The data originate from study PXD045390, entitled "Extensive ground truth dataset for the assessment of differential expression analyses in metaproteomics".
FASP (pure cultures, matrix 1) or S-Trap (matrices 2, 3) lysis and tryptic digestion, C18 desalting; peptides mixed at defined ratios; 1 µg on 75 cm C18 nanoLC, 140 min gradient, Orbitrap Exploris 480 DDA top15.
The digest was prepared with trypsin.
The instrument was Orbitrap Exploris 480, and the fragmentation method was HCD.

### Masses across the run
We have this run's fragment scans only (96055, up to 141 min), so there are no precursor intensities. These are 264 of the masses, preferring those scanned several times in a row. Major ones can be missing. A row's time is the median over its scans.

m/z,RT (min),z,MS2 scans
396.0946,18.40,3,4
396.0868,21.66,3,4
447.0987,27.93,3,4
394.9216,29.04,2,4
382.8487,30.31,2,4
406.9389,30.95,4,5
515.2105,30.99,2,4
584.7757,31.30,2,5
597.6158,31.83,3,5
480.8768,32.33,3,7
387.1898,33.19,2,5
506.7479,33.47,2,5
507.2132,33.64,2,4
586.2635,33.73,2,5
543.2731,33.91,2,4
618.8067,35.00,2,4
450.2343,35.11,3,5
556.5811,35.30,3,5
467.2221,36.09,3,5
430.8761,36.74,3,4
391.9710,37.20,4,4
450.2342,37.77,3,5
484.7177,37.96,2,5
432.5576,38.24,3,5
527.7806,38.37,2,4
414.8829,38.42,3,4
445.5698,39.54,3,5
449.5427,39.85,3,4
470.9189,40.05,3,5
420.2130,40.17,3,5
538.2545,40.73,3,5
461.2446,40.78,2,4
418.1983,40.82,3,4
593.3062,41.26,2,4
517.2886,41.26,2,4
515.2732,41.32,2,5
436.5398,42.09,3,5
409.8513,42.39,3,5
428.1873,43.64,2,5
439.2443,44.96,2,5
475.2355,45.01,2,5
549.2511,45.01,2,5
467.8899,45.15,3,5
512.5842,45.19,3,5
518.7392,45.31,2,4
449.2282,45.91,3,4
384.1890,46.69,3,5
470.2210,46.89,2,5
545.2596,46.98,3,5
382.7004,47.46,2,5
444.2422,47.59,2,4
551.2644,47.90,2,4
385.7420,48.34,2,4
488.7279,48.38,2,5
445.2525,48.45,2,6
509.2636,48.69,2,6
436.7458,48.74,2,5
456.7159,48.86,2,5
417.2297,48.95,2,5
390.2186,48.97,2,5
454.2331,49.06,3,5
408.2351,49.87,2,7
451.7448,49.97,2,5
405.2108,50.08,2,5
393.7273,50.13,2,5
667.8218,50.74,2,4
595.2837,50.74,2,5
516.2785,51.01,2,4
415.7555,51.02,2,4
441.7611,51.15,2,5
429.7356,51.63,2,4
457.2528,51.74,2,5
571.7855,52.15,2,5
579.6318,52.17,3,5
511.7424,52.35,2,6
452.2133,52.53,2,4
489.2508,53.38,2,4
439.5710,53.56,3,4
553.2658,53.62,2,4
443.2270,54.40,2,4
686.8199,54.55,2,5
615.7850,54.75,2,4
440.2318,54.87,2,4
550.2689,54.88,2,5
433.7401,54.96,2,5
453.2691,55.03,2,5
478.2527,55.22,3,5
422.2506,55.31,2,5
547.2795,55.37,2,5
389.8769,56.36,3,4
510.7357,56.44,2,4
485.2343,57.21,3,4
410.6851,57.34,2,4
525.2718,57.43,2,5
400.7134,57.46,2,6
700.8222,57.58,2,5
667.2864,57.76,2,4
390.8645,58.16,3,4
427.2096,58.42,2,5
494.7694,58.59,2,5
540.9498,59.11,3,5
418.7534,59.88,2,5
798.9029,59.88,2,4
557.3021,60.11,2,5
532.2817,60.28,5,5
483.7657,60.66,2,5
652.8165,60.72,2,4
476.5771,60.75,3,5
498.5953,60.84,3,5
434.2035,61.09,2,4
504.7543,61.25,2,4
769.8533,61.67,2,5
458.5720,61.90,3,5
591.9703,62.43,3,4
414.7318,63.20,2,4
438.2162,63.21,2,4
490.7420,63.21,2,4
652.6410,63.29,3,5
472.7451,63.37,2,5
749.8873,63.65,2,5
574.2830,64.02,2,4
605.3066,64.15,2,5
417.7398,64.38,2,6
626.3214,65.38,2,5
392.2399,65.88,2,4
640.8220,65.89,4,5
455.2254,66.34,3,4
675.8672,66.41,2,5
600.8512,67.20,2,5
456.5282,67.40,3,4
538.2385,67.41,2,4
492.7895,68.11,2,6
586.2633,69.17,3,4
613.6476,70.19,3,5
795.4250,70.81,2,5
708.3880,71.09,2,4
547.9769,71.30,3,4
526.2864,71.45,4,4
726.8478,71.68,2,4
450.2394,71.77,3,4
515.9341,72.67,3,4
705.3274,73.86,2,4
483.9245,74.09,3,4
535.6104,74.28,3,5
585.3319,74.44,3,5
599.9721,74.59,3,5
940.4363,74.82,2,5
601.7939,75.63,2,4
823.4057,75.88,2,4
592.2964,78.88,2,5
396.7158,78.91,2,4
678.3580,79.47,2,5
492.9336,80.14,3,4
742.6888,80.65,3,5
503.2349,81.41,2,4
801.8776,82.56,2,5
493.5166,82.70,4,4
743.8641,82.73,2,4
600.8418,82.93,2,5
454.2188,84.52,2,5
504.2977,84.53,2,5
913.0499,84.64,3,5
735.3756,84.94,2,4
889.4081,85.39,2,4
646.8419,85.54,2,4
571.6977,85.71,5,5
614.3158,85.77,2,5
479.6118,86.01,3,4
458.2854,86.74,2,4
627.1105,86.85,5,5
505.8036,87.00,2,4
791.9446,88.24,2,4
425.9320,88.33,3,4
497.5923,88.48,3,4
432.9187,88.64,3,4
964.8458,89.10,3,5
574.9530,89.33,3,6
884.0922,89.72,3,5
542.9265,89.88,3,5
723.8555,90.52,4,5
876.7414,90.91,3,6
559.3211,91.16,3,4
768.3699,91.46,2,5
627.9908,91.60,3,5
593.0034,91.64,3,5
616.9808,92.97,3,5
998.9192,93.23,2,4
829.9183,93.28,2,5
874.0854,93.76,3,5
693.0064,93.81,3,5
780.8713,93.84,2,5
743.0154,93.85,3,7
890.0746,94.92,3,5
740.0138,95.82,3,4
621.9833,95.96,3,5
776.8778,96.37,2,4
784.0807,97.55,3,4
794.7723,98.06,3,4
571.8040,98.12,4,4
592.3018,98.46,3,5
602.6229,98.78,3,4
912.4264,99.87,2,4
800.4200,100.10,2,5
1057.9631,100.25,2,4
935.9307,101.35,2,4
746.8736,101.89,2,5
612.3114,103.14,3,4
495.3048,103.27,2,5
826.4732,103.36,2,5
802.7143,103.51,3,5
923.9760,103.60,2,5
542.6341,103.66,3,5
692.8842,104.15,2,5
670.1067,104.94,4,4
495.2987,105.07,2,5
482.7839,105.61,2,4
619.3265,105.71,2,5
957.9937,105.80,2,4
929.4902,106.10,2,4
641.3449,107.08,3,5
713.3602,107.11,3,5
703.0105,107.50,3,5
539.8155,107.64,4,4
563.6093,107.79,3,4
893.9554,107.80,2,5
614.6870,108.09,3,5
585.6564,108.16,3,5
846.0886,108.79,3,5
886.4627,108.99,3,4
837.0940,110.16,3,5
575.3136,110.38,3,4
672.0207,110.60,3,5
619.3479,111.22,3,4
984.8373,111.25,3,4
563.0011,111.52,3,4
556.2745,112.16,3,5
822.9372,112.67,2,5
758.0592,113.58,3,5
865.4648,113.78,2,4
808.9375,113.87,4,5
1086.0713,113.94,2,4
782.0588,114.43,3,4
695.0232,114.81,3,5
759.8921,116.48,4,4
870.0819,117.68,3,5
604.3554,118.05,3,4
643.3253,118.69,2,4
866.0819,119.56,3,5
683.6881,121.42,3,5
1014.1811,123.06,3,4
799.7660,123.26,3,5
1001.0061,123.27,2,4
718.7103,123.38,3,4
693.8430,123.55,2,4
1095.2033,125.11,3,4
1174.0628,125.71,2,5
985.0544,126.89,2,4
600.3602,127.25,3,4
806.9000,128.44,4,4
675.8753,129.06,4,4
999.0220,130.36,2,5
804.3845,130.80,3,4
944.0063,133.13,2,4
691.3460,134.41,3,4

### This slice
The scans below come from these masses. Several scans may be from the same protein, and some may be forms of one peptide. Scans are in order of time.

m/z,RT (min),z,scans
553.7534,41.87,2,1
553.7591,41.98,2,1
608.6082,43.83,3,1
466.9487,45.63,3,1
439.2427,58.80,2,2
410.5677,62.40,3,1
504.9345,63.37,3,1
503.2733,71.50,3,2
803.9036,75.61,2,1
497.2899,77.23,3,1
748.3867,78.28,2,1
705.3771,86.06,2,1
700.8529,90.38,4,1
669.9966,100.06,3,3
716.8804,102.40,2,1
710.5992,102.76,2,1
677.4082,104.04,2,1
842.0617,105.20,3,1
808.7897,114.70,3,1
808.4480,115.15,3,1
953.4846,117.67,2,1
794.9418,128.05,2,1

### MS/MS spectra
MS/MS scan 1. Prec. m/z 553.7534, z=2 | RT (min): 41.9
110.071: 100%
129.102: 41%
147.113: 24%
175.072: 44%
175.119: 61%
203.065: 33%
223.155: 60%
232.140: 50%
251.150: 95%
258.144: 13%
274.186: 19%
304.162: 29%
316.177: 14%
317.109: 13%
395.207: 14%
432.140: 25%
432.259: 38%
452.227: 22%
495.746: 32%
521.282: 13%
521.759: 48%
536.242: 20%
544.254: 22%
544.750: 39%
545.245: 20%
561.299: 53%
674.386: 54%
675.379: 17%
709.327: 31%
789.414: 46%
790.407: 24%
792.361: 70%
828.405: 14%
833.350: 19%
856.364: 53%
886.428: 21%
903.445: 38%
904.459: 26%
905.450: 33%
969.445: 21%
Fragment assignments: {"y1 +R": 175.119, "y2 +G": 232.140, "y7": 709.327, "y8 +M[+15.9949]": 856.364, "y9 +L": 969.445, "b2 +HL": 251.150, "y8-CH4SO": 792.361, "y9-CH4SO": 905.450, "a2": 223.155, "prec-CH4SO^2": 521.759, "prec-H2O^2": 544.750, "prec-NH3^2": 545.245, "int(GSDG)": 317.109, "imm H": 110.071}
Candidates:
1) HLM[+15.9949]AFGSDGR (99%)
Protein: Probable ATP binding component of glycerol ABC transporter (pRL90075, Q1M8P1, Rhizobium johnstonii)

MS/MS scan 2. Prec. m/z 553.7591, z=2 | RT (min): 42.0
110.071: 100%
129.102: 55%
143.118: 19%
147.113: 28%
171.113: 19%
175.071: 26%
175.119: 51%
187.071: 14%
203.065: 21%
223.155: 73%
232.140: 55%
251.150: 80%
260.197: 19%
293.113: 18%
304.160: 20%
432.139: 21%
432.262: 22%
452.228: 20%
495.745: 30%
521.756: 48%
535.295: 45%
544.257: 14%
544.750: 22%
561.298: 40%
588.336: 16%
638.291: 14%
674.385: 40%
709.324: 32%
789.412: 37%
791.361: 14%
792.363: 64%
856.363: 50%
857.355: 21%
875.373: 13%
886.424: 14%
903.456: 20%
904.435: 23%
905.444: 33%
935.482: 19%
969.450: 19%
The same precursor as scan 1 and at about the same time. Shared peaks include scan 1's b2, y1, y2, y7, y8 and y9.
Fragment assignments: {"y1 +R": 175.119, "y2 +G": 232.140, "y6": 638.291, "y7 +A": 709.324, "y8 +M[+15.9949]": 856.363, "y9 +L": 969.450, "b2 +HL": 251.150, "b8": 875.373, "y8-CH4SO": 792.363, "y9-CH4SO": 905.444, "b8-H2O": 857.355, "a2": 223.155, "prec-CH4SO^2": 521.756, "prec-H2O^2": 544.750, "int(SD-CO)": 175.071, "int(SD)": 203.065, "imm H": 110.071}
Candidates:
1) HLM[+15.9949]AFGSDGR (99%)
Protein: Probable ATP binding component of glycerol ABC transporter (pRL90075, Q1M8P1, Rhizobium johnstonii)

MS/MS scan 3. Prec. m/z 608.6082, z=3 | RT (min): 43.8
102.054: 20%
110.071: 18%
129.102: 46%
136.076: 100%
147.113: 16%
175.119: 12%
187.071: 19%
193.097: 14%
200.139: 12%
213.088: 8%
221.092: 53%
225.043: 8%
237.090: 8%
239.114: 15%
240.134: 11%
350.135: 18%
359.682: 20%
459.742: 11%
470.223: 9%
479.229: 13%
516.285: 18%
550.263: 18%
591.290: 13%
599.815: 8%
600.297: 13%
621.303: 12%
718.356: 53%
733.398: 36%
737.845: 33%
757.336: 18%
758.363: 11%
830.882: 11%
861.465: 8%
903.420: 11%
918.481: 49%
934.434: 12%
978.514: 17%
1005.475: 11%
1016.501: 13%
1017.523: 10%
Fragment assignments: {"y1 +K": 147.113, "y4 +AC[+57.0215]T": 479.229, "y5 +A": 550.263, "y6 +A": 621.303, "y7 +P": 718.356, "y7^2": 359.682, "y9 +TD": 934.434, "y10 +A": 1005.475, "y14^2": 737.845, "y16^2 +GE": 830.882, "b2 +YG": 221.092, "b3 +E": 350.135, "y1-H2O": 129.102, "a2": 193.097, "int(GE)": 187.071, "int(KA)": 200.139, "int(PD)": 213.088, "int(PAA)": 240.134, "int(PDEK)": 470.223, "imm E": 102.054, "imm Y": 136.076}
Candidates:
1) YGEPDEKATDPAAAC[+57.0215]TK (99%)
Protein: Beta-xylanase (RL3642, Q1MD47, Rhizobium johnstonii)

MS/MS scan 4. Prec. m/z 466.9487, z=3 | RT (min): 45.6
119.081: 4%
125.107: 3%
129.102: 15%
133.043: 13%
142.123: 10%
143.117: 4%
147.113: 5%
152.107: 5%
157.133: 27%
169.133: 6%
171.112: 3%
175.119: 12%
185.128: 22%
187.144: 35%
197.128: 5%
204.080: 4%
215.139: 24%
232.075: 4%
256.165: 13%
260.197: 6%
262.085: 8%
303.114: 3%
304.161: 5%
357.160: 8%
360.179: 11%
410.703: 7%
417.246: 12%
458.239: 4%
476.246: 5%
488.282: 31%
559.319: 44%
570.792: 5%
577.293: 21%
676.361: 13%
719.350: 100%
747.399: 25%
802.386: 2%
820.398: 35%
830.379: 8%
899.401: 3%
Fragment assignments: none made
Candidates: no reliable match
A peptide near this m/z would explain some peaks: ALAVTTAER, 2+, precursor 466.27. Ions: y1 175.119, b2 185.128, b3 256.165, y2 304.161, y4 476.246, y5 577.293, y6 676.361, y7 747.399

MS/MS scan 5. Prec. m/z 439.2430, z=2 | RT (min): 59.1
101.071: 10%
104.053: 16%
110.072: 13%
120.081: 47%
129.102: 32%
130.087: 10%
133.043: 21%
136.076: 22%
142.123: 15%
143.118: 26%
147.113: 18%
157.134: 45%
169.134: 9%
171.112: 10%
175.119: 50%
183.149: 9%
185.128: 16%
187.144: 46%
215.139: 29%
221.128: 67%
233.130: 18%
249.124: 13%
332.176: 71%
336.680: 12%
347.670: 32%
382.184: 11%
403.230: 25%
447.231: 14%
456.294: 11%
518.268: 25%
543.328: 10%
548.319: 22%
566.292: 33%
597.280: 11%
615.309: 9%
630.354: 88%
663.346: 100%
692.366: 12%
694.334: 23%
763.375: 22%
Fragment assignments: {"y1 +R": 175.119, "y3 +LD": 403.230, "y4 +Y": 566.292, "y5 +P": 663.346, "y5^2": 332.176, "b2 +LT": 215.139, "a2": 187.144, "imm Y": 136.076}
Candidates:
1) LTPYLDR (60%)
Protein: Probable ATP binding component of glycerol ABC transporter (pRL90075, Q1M8P1, Rhizobium johnstonii), if the peptide is right

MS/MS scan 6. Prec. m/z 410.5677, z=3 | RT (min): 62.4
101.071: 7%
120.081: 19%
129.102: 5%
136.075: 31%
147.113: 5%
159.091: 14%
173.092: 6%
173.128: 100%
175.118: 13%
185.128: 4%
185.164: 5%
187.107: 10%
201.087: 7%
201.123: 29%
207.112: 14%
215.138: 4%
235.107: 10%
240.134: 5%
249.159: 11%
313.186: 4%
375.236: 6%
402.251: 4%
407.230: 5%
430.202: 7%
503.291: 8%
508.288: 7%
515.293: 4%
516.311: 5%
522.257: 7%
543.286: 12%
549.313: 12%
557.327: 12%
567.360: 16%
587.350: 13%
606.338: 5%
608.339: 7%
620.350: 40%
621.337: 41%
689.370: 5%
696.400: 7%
Fragment assignments: none made
Candidates: none found

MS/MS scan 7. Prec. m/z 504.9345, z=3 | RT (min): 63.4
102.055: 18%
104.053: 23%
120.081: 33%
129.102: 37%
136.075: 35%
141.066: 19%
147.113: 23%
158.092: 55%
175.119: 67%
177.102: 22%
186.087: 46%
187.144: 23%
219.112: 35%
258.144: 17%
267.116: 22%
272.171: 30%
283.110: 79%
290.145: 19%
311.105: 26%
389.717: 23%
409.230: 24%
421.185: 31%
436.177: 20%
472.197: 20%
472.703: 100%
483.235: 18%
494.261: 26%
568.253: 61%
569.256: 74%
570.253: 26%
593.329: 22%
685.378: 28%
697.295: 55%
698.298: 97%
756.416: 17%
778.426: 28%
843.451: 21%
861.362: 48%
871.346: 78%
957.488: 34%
Fragment assignments: {"y1 +R": 175.119, "y2 +P": 272.171, "y3 +H": 409.230, "y5 +YL": 685.378, "y6 +A": 756.416, "y7 +S": 843.451, "y8 +N": 957.488, "b2 +NA": 186.087, "a2": 158.092, "int(GVT)": 258.144, "imm Y": 136.075}
Candidates:
1) NAGVTLNSAYLHPR (99%)
Protein: Dehydrogenase/oxidoreductase (RL1829, Q1MI86, Rhizobium johnstonii)

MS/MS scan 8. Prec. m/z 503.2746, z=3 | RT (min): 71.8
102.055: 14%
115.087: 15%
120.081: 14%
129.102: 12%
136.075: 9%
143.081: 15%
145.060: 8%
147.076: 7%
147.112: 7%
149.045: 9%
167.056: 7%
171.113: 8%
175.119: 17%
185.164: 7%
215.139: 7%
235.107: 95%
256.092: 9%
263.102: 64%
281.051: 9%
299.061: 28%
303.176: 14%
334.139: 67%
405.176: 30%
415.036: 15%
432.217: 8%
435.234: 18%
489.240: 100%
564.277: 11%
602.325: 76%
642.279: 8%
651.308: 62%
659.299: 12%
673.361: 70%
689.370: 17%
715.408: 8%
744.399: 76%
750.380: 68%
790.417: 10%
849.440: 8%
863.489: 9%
Fragment assignments: {"y1 +R": 175.119, "y6": 715.408, "a2": 147.076, "imm Y": 136.075}
Candidates:
1) SSASLAYLSPIKDR (40%)
2) TLTTRYGIDVVNR (10%)
Protein: Dehydrogenase/oxidoreductase (RL1829, Q1MI86, Rhizobium johnstonii), if the peptide is right
Looks chimeric with: DFAALGEAGR, 2+, precursor 503.75. Ions: b2 263.102, y3 303.176, b3 334.139, b4 405.176, y4 432.217, y5 489.240, y6 602.325, y7 673.361, y8 744.399

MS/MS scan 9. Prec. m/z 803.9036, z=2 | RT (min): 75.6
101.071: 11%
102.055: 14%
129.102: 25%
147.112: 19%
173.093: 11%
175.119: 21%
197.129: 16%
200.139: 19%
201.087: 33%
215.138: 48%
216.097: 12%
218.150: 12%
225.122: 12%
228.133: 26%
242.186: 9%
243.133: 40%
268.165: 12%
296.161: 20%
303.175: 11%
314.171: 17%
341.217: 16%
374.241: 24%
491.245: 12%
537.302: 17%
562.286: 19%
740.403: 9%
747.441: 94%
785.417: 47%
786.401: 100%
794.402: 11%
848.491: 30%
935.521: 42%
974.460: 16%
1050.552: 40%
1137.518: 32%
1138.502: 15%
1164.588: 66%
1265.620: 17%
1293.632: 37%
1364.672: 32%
Fragment assignments: {"y1 +K": 147.112, "y4 +AGV": 374.241, "y5 +Y": 537.302, "y7 +PL": 747.441, "y8 +T": 848.491, "y9 +S": 935.521, "y10 +D": 1050.552, "y11 +N": 1164.588, "y12 +E": 1293.632, "y13 +A": 1364.672, "b2 +EL": 243.133, "b3 +A": 314.171, "y1-H2O": 129.102, "b2-H2O": 225.122, "b3-H2O": 296.161, "a1": 102.055, "a2": 215.138, "int(AE-CO)": 173.093, "int(AE)": 201.087, "int(AGV)": 228.133}
Candidates:
1) ELAENDSTPLYAGVK (99%)
Protein: Histidine utilization repressor (hutC, Q1M6H6, Rhizobium johnstonii)

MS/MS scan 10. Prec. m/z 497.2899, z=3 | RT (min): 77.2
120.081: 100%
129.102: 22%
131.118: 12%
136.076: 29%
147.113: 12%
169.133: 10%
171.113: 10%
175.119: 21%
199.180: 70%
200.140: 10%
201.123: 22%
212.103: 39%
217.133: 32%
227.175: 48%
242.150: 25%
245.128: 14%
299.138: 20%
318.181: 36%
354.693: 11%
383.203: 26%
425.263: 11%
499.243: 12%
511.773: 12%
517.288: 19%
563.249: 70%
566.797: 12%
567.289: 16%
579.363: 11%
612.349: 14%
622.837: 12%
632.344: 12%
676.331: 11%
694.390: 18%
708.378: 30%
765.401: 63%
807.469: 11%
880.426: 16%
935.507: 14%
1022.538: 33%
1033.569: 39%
Fragment assignments: {"y1 +R": 175.119, "y3 +HL": 425.263, "y6 +PAD": 708.378, "y6^2": 354.693, "y7 +G": 765.401, "y7^2": 383.203, "y9 +GI": 935.507, "y10 +S": 1022.538, "y10^2": 511.773, "y12^2 +LQ": 632.344, "b2 +LL": 227.175, "y11-H2O^2": 566.797, "y11-NH3^2": 567.289, "a2": 199.180}
Candidates:
1) LLLQSGIGPADHLR (99%)
Protein: Dehydrogenase/oxidoreductase (RL1829, Q1MI86, Rhizobium johnstonii)
Looks chimeric with: LGFLPGDM[+15.9949]K, 2+, precursor 497.26. Ions: y1 147.113, b2 171.113, b3 318.181, y5 563.249, y6 676.331, y8 880.426

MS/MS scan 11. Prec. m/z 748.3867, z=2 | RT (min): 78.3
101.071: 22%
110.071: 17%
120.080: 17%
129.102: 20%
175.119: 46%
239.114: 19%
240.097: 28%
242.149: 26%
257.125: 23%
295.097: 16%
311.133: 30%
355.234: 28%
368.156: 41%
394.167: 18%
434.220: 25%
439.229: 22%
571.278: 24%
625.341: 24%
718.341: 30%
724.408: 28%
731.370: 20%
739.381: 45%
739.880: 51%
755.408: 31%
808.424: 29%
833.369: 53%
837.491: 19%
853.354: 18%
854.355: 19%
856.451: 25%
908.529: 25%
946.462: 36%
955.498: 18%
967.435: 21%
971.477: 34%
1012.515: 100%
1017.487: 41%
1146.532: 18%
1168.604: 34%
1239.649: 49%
Fragment assignments: {"y1 +R": 175.119, "y6": 808.424, "y7 +F": 955.498, "y8 +G": 1012.515, "y10 +GV": 1168.604, "y11 +A": 1239.649, "b2 +QQ": 257.125, "b2-H2O": 239.114, "b2-NH3": 240.097, "b3-NH3": 311.133, "b4-NH3": 368.156, "a1": 101.071, "prec-H2O^2": 739.381, "prec-NH3^2": 739.880, "int(QL)": 242.149, "imm F": 120.080}
Candidates:
1) QQAGVGFYQLTQR (99%)
Protein: Dehydrogenase/oxidoreductase (RL1829, Q1MI86, Rhizobium johnstonii)

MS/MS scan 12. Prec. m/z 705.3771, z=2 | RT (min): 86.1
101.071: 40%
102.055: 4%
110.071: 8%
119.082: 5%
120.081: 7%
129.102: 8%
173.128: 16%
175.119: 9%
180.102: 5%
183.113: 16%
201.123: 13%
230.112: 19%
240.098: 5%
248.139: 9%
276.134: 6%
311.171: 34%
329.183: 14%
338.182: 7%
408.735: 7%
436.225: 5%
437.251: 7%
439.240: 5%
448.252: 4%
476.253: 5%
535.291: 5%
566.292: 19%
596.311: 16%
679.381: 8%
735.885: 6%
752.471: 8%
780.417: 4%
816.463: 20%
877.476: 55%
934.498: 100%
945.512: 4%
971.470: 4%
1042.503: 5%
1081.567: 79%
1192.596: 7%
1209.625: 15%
Fragment assignments: {"y1 +R": 175.119, "y2 +Y": 338.182, "y3 +V": 437.251, "y4 +E": 566.292, "y5 +I": 679.381, "y6 +T": 780.417, "y7 +P": 877.476, "y7^2": 439.240, "y8 +G": 934.498, "y9 +F": 1081.567, "y10 +Q": 1209.625, "b2 +VT": 201.123, "b3 +Q": 329.183, "b4 +F": 476.253, "y10-NH3": 1192.596, "y10-H2O^2": 596.311, "b2-H2O": 183.113, "b3-H2O": 311.171, "a2": 173.128, "a4": 448.252, "int(TQ)": 230.112, "int(QF-CO)": 248.139, "int(QF)": 276.134, "imm Q": 101.071, "imm E": 102.055, "imm F": 120.081}
Candidates:
1) VTQFGPTIEVYR (99%)
Protein: Probable ATP binding component of glycerol ABC transporter (pRL90075, Q1M8P1, Rhizobium johnstonii)
Looks chimeric with: DKAGWVENAAQEPALVAAM[+15.9949]K, 3+, precursor 705.69. Ions: y4 436.225, y5 535.291, y8 816.463, y9 945.512

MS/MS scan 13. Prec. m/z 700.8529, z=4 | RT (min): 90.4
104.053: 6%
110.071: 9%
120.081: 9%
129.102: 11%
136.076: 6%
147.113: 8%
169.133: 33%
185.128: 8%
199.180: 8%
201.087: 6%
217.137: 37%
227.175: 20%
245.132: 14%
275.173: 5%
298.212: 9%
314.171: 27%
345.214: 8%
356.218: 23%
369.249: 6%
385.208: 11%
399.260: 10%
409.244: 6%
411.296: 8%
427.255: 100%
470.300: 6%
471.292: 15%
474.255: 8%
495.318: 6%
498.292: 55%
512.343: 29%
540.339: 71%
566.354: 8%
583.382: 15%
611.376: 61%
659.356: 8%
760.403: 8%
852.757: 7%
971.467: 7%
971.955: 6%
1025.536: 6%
Fragment assignments: {"y1 +K": 147.113, "y2 +Q": 275.173, "y4 +PV": 471.292, "y6 +GM": 659.356, "y7 +T": 760.403, "y25^3": 852.757, "b2 +LM": 245.132, "b19^2": 971.467, "y1-H2O": 129.102, "a2": 217.137, "imm M": 104.053, "imm H": 110.071, "imm F": 120.081}
Candidates:
1) LMAGLDRPTGGSIHFDGTDVTGMPVQK (90%)
Protein: Probable ATP binding component of glycerol ABC transporter (pRL90075, Q1M8P1, Rhizobium johnstonii)

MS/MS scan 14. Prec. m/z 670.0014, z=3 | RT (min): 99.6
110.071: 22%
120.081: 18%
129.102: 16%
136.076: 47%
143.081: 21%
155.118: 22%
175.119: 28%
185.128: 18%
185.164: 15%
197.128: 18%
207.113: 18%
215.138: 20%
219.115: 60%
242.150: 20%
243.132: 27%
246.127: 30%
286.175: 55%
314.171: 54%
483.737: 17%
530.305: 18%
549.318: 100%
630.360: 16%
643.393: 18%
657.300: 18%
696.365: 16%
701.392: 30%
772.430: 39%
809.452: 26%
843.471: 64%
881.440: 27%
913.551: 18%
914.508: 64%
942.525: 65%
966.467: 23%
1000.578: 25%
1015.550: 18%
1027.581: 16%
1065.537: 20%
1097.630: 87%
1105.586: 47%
Fragment assignments: {"y1 +R": 175.119, "y8": 942.525, "y9 +Y": 1105.586, "y15^2": 881.440, "a2": 219.115, "imm H": 110.071, "imm Y": 136.076}
Candidates:
1) M[+15.9949]VGADYHIYPTDLVLER (90%)
Protein: Probable ATP binding component of glycerol ABC transporter (pRL90075, Q1M8P1, Rhizobium johnstonii)
Looks chimeric with: LEALAAAALAEAAR, 2+, precursor 670.88. Ions: b2 243.132, b3 314.171, y6 630.360, y7 701.392, y8 772.430, y9 843.471, y10 914.508

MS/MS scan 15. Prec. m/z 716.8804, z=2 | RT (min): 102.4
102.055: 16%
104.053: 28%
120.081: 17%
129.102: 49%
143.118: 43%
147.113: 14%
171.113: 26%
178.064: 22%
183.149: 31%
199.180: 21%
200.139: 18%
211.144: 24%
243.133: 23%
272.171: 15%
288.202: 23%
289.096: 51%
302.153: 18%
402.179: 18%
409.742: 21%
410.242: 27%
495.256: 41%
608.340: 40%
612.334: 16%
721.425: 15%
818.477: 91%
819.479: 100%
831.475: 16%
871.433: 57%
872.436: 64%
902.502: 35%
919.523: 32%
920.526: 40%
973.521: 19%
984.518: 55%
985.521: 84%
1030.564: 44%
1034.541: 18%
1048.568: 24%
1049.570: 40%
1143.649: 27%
Fragment assignments: none made
Candidates: none found
A peptide near this m/z would explain some peaks: GLMAKPSGEIIETPIISNFK, 3+, precursor 715.72. Ions: y1 147.113, b2 171.113, b3 302.153, y4 495.256, y5 608.340, y6 721.425, y7 818.477, b9 871.433, y8 919.523, b10 984.518, y9 1048.568

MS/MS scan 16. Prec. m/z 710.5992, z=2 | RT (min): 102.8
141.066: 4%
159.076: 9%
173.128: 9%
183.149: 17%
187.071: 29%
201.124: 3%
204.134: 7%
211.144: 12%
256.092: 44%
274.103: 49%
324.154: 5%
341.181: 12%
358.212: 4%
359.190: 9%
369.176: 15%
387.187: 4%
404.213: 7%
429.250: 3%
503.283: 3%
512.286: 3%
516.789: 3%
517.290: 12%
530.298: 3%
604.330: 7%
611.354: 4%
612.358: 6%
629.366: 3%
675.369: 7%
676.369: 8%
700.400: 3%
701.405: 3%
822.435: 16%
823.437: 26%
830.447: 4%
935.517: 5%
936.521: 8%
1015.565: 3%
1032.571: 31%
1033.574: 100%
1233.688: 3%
Fragment assignments: none made
Candidates: not identified
A peptide near this m/z would explain some peaks: GESLPIFATVAEGK, 2+, precursor 709.88. Ions: b2 187.071, y2 204.134, b3 274.103, b4 387.187, y4 404.213, y5 503.283, y6 604.330, y7 675.369, y8 822.435, y9 935.517, y10 1032.571

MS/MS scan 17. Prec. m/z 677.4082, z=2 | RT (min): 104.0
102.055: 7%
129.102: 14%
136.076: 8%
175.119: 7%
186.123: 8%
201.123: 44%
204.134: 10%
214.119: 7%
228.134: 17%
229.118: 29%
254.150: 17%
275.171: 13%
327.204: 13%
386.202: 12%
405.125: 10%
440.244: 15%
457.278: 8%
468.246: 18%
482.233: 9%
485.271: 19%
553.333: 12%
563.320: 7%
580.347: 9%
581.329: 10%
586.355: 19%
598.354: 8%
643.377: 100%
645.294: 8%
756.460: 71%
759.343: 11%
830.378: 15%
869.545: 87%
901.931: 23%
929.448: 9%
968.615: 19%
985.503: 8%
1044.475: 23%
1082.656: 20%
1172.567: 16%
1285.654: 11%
Fragment assignments: {"y2 +GK": 204.134, "y3 +A": 275.171, "y6 +PTL": 586.355, "y7 +G": 643.377, "y8 +L": 756.460, "y9 +L": 869.545, "y10 +V": 968.615, "y11 +N": 1082.656, "b4": 386.202, "b5 +V": 485.271, "b6 +L": 598.354, "y1-H2O": 129.102, "y2-H2O": 186.123, "b3-H2O": 254.150, "b5-NH3": 468.246, "b6-H2O": 580.347, "b6-NH3": 581.329, "a5": 457.278, "int(NV)": 214.119, "int(LN)": 228.134, "int(LNV)": 327.204}
Candidates:
1) GTLNVLLGPTLAGK (99%)
Protein: Probable ATP binding component of glycerol ABC transporter (pRL90075, Q1M8P1, Rhizobium johnstonii)
Looks chimeric with: VESSDDILKDVANYYSGR, 3+, precursor 677.66. Ions: y1 175.119, b2 229.118, y4 482.233, y5 645.294, y6 759.343, y7 830.378, y8 929.448, y9 1044.475, y10 1172.567, y11 1285.654

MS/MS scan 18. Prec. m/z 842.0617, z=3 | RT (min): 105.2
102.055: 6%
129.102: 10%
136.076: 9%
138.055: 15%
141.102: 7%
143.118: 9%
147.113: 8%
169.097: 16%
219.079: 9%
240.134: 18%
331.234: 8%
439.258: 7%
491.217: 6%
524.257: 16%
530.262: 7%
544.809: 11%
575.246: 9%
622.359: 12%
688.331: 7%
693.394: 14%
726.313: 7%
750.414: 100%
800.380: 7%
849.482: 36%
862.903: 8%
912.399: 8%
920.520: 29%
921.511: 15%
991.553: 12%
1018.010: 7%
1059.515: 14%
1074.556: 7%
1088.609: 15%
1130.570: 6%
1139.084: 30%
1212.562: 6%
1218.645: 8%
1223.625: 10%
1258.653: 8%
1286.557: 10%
Fragment assignments: {"y4": 524.257, "y6 +SD": 726.313, "y7 +W": 912.399, "y10 +PNY": 1286.557, "y14^2": 862.903, "b9": 800.380, "imm Y": 136.076}
Candidates:
1) LSSSDPAAAPLIDPNYWSDPHDR (60%)
Protein: Dehydrogenase/oxidoreductase (RL1829, Q1MI86, Rhizobium johnstonii), if the peptide is right
Looks chimeric with: AM[+15.9949]ENLLQKDPSINVIHTINEPAAVGAYQALK, 4+, precursor 841.95. Ions: y1 147.113, b2 219.079, y3 331.234, b5 575.246, y5 622.359, b6 688.331, y6 693.394, y7 750.414, y8 849.482, y9 920.520, y10 991.553, b9 1059.515, y11 1088.609

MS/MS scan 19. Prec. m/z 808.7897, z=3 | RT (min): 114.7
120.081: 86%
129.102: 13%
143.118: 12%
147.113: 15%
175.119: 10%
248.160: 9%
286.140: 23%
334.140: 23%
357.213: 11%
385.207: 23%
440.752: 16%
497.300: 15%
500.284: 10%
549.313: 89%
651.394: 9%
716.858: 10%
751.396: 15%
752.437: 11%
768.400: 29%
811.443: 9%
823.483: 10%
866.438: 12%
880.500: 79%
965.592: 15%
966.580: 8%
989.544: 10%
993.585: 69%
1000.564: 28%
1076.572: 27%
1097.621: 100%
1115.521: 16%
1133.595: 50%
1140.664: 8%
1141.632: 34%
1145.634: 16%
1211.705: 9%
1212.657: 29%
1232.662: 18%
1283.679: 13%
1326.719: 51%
Fragment assignments: {"y1 +K": 147.113, "y2 +T": 248.160, "y9": 1000.564, "y10 +P": 1097.621, "y10^2": 549.313, "y11 +D": 1212.657, "y12 +A": 1283.679, "b6": 651.394, "b7 +T": 752.437, "b8 +A": 823.483, "b9 +G": 880.500, "b9^2": 440.752, "b10 +I": 993.585, "b10^2": 497.300, "b11 +F": 1140.664, "b12 +A": 1211.705, "b13 +D": 1326.719, "y1-H2O": 129.102, "y21-H2O^2": 1076.572, "a10": 965.592, "int(FAD)": 334.140, "int(LATA)": 357.213, "imm F": 120.081}
Candidates:
1) RPVNLATAGIFADPPLNTLDVTK picked at isotope +1 (90%)
Protein: Probable ATP binding component of glycerol ABC transporter (pRL90075, Q1M8P1, Rhizobium johnstonii)

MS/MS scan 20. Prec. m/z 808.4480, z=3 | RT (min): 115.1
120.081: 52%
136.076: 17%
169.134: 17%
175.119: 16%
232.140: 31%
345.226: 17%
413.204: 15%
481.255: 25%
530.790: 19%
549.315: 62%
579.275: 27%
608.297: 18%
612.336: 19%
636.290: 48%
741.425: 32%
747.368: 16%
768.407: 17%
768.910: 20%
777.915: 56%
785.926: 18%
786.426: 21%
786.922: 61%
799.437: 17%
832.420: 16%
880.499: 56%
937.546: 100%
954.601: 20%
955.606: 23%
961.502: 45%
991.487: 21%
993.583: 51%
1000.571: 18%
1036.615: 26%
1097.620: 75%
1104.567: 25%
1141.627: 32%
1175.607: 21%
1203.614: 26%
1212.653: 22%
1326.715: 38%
Fragment assignments: {"y9": 1000.571, "y10 +P": 1097.620, "y10^2": 549.315, "y11 +D": 1212.653, "b9": 880.499, "b10 +I": 993.583, "b13 +FAD": 1326.715, "imm F": 120.081}
Candidates:
1) RPVNLATAGIFADPPLNTLDVTK (60%)
Protein: Probable ATP binding component of glycerol ABC transporter (pRL90075, Q1M8P1, Rhizobium johnstonii), if the peptide is right

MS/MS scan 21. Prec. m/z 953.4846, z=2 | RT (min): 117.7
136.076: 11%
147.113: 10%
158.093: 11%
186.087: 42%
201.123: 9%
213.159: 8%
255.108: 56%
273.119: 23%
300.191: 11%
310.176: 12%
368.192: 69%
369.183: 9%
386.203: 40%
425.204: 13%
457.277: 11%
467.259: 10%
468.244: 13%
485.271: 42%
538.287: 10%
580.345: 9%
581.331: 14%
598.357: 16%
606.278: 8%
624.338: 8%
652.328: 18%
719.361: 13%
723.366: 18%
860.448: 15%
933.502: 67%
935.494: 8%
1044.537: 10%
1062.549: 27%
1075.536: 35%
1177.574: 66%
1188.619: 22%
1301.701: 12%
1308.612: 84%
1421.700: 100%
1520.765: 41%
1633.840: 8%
Fragment assignments: {"y1 +K": 147.113, "y2 +Y": 310.176, "y3 +D": 425.204, "y4 +L": 538.287, "y5 +N": 652.328, "y6 +A": 723.366, "y8 +PL": 933.502, "y8^2": 467.259, "y9 +E": 1062.549, "y10 +D": 1177.574, "y11 +M": 1308.612, "y12 +L": 1421.700, "y13 +V": 1520.765, "y14 +L": 1633.840, "b2 +NA": 186.087, "b3 +S": 273.119, "b4 +L": 386.203, "b5 +V": 485.271, "b6 +L": 598.357, "y9-H2O": 1044.537, "b3-H2O": 255.108, "b4-H2O": 368.192, "b5-NH3": 468.244, "b6-H2O": 580.345, "b6-NH3": 581.331, "a2": 158.093, "a5": 457.277, "int(SL)": 201.123, "int(LV)": 213.159, "int(SLV)": 300.191, "int(PLANLD)": 624.338, "imm Y": 136.076}
Candidates:
1) NASLVLMDEPLANLDYK (99%)
Protein: Probable ATP binding component of glycerol ABC transporter (pRL90075, Q1M8P1, Rhizobium johnstonii)

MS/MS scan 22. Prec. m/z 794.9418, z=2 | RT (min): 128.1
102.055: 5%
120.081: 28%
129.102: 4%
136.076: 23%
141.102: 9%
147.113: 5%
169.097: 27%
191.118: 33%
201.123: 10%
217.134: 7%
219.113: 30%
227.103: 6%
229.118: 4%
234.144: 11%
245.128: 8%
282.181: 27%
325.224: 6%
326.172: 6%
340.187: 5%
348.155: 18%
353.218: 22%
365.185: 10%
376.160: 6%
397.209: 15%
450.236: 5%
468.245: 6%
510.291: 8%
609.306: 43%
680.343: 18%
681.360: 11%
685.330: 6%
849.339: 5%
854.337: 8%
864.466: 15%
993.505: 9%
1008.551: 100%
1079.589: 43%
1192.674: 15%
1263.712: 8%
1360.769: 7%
Fragment assignments: {"y5": 685.330, "y8 +PII": 1008.551, "y9 +A": 1079.589, "y10 +L": 1192.674, "y11 +A": 1263.712, "y12 +P": 1360.769, "b2 +DL": 229.118, "b3 +P": 326.172, "b4 +A": 397.209, "b5 +L": 510.291, "a2": 201.123, "int(PA-CO)": 141.102, "int(PA)": 169.097, "int(FA-CO)": 191.118, "int(FA)": 219.113, "int(LPA)": 282.181, "int(PALA)": 353.218, "imm E": 102.055, "imm F": 120.081, "imm Y": 136.076}
Candidates:
1) DLPALAPIIFAYER (90%)
Protein: Dehydrogenase/oxidoreductase (RL1829, Q1MI86, Rhizobium johnstonii)

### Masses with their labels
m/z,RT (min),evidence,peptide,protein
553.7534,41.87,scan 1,HLM[+15.9949]AFGSDGR,Probable ATP binding component of glycerol ABC transporter (Q1M8P1)
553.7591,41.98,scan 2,HLM[+15.9949]AFGSDGR,Probable ATP binding component of glycerol ABC transporter (Q1M8P1)
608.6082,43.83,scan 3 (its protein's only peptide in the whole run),YGEPDEKATDPAAAC[+57.0215]TK,Beta-xylanase (Q1MD47) (rests on one peptide)
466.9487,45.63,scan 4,unassigned,-
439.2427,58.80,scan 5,LTPYLDR (uncertain),"Probable ATP binding component of glycerol ABC transporter (Q1M8P1), if the peptide is right"
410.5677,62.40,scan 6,unassigned,-
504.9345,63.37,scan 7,NAGVTLNSAYLHPR,Dehydrogenase/oxidoreductase (Q1MI86)
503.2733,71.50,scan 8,SSASLAYLSPIKDR (only a guess),"Dehydrogenase/oxidoreductase (Q1MI86), if the peptide is right"
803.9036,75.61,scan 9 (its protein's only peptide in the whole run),ELAENDSTPLYAGVK,hutC (rests on one peptide)
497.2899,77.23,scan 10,LLLQSGIGPADHLR,Dehydrogenase/oxidoreductase (Q1MI86)
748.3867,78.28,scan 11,QQAGVGFYQLTQR,Dehydrogenase/oxidoreductase (Q1MI86)
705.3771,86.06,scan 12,VTQFGPTIEVYR,Probable ATP binding component of glycerol ABC transporter (Q1M8P1)
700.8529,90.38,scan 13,LMAGLDRPTGGSIHFDGTDVTGMPVQK,Probable ATP binding component of glycerol ABC transporter (Q1M8P1)
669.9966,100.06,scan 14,M[+15.9949]VGADYHIYPTDLVLER,Probable ATP binding component of glycerol ABC transporter (Q1M8P1)
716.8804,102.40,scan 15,unassigned,-
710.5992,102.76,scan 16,unassigned,-
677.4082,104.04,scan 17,GTLNVLLGPTLAGK,Probable ATP binding component of glycerol ABC transporter (Q1M8P1)
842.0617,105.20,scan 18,LSSSDPAAAPLIDPNYWSDPHDR (uncertain),"Dehydrogenase/oxidoreductase (Q1MI86), if the peptide is right"
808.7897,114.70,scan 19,RPVNLATAGIFADPPLNTLDVTK picked at isotope +1,Probable ATP binding component of glycerol ABC transporter (Q1M8P1)
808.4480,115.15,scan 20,RPVNLATAGIFADPPLNTLDVTK (uncertain),"Probable ATP binding component of glycerol ABC transporter (Q1M8P1), if the peptide is right"
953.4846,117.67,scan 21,NASLVLMDEPLANLDYK,Probable ATP binding component of glycerol ABC transporter (Q1M8P1)
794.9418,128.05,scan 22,DLPALAPIIFAYER,Dehydrogenase/oxidoreductase (Q1MI86)

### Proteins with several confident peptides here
- Scans 1, 2, 12, 13, 14, 17, 19 and 21: 7 peptides of Probable ATP binding component of glycerol ABC transporter (pRL90075, Q1M8P1, Rhizobium johnstonii). These scans cover residues 10-40, 46-72, 149-165, 210-244 and 341-350 of its 358 residues. Scans 5 and 20 may belong here too.
- Scans 7, 10, 11 and 22: 4 peptides of Dehydrogenase/oxidoreductase (RL1829, Q1MI86, Rhizobium johnstonii). These scans cover residues 176-188, 259-272, 372-385 and 526-539 of its 551 residues. Scans 8 and 18 may belong here too.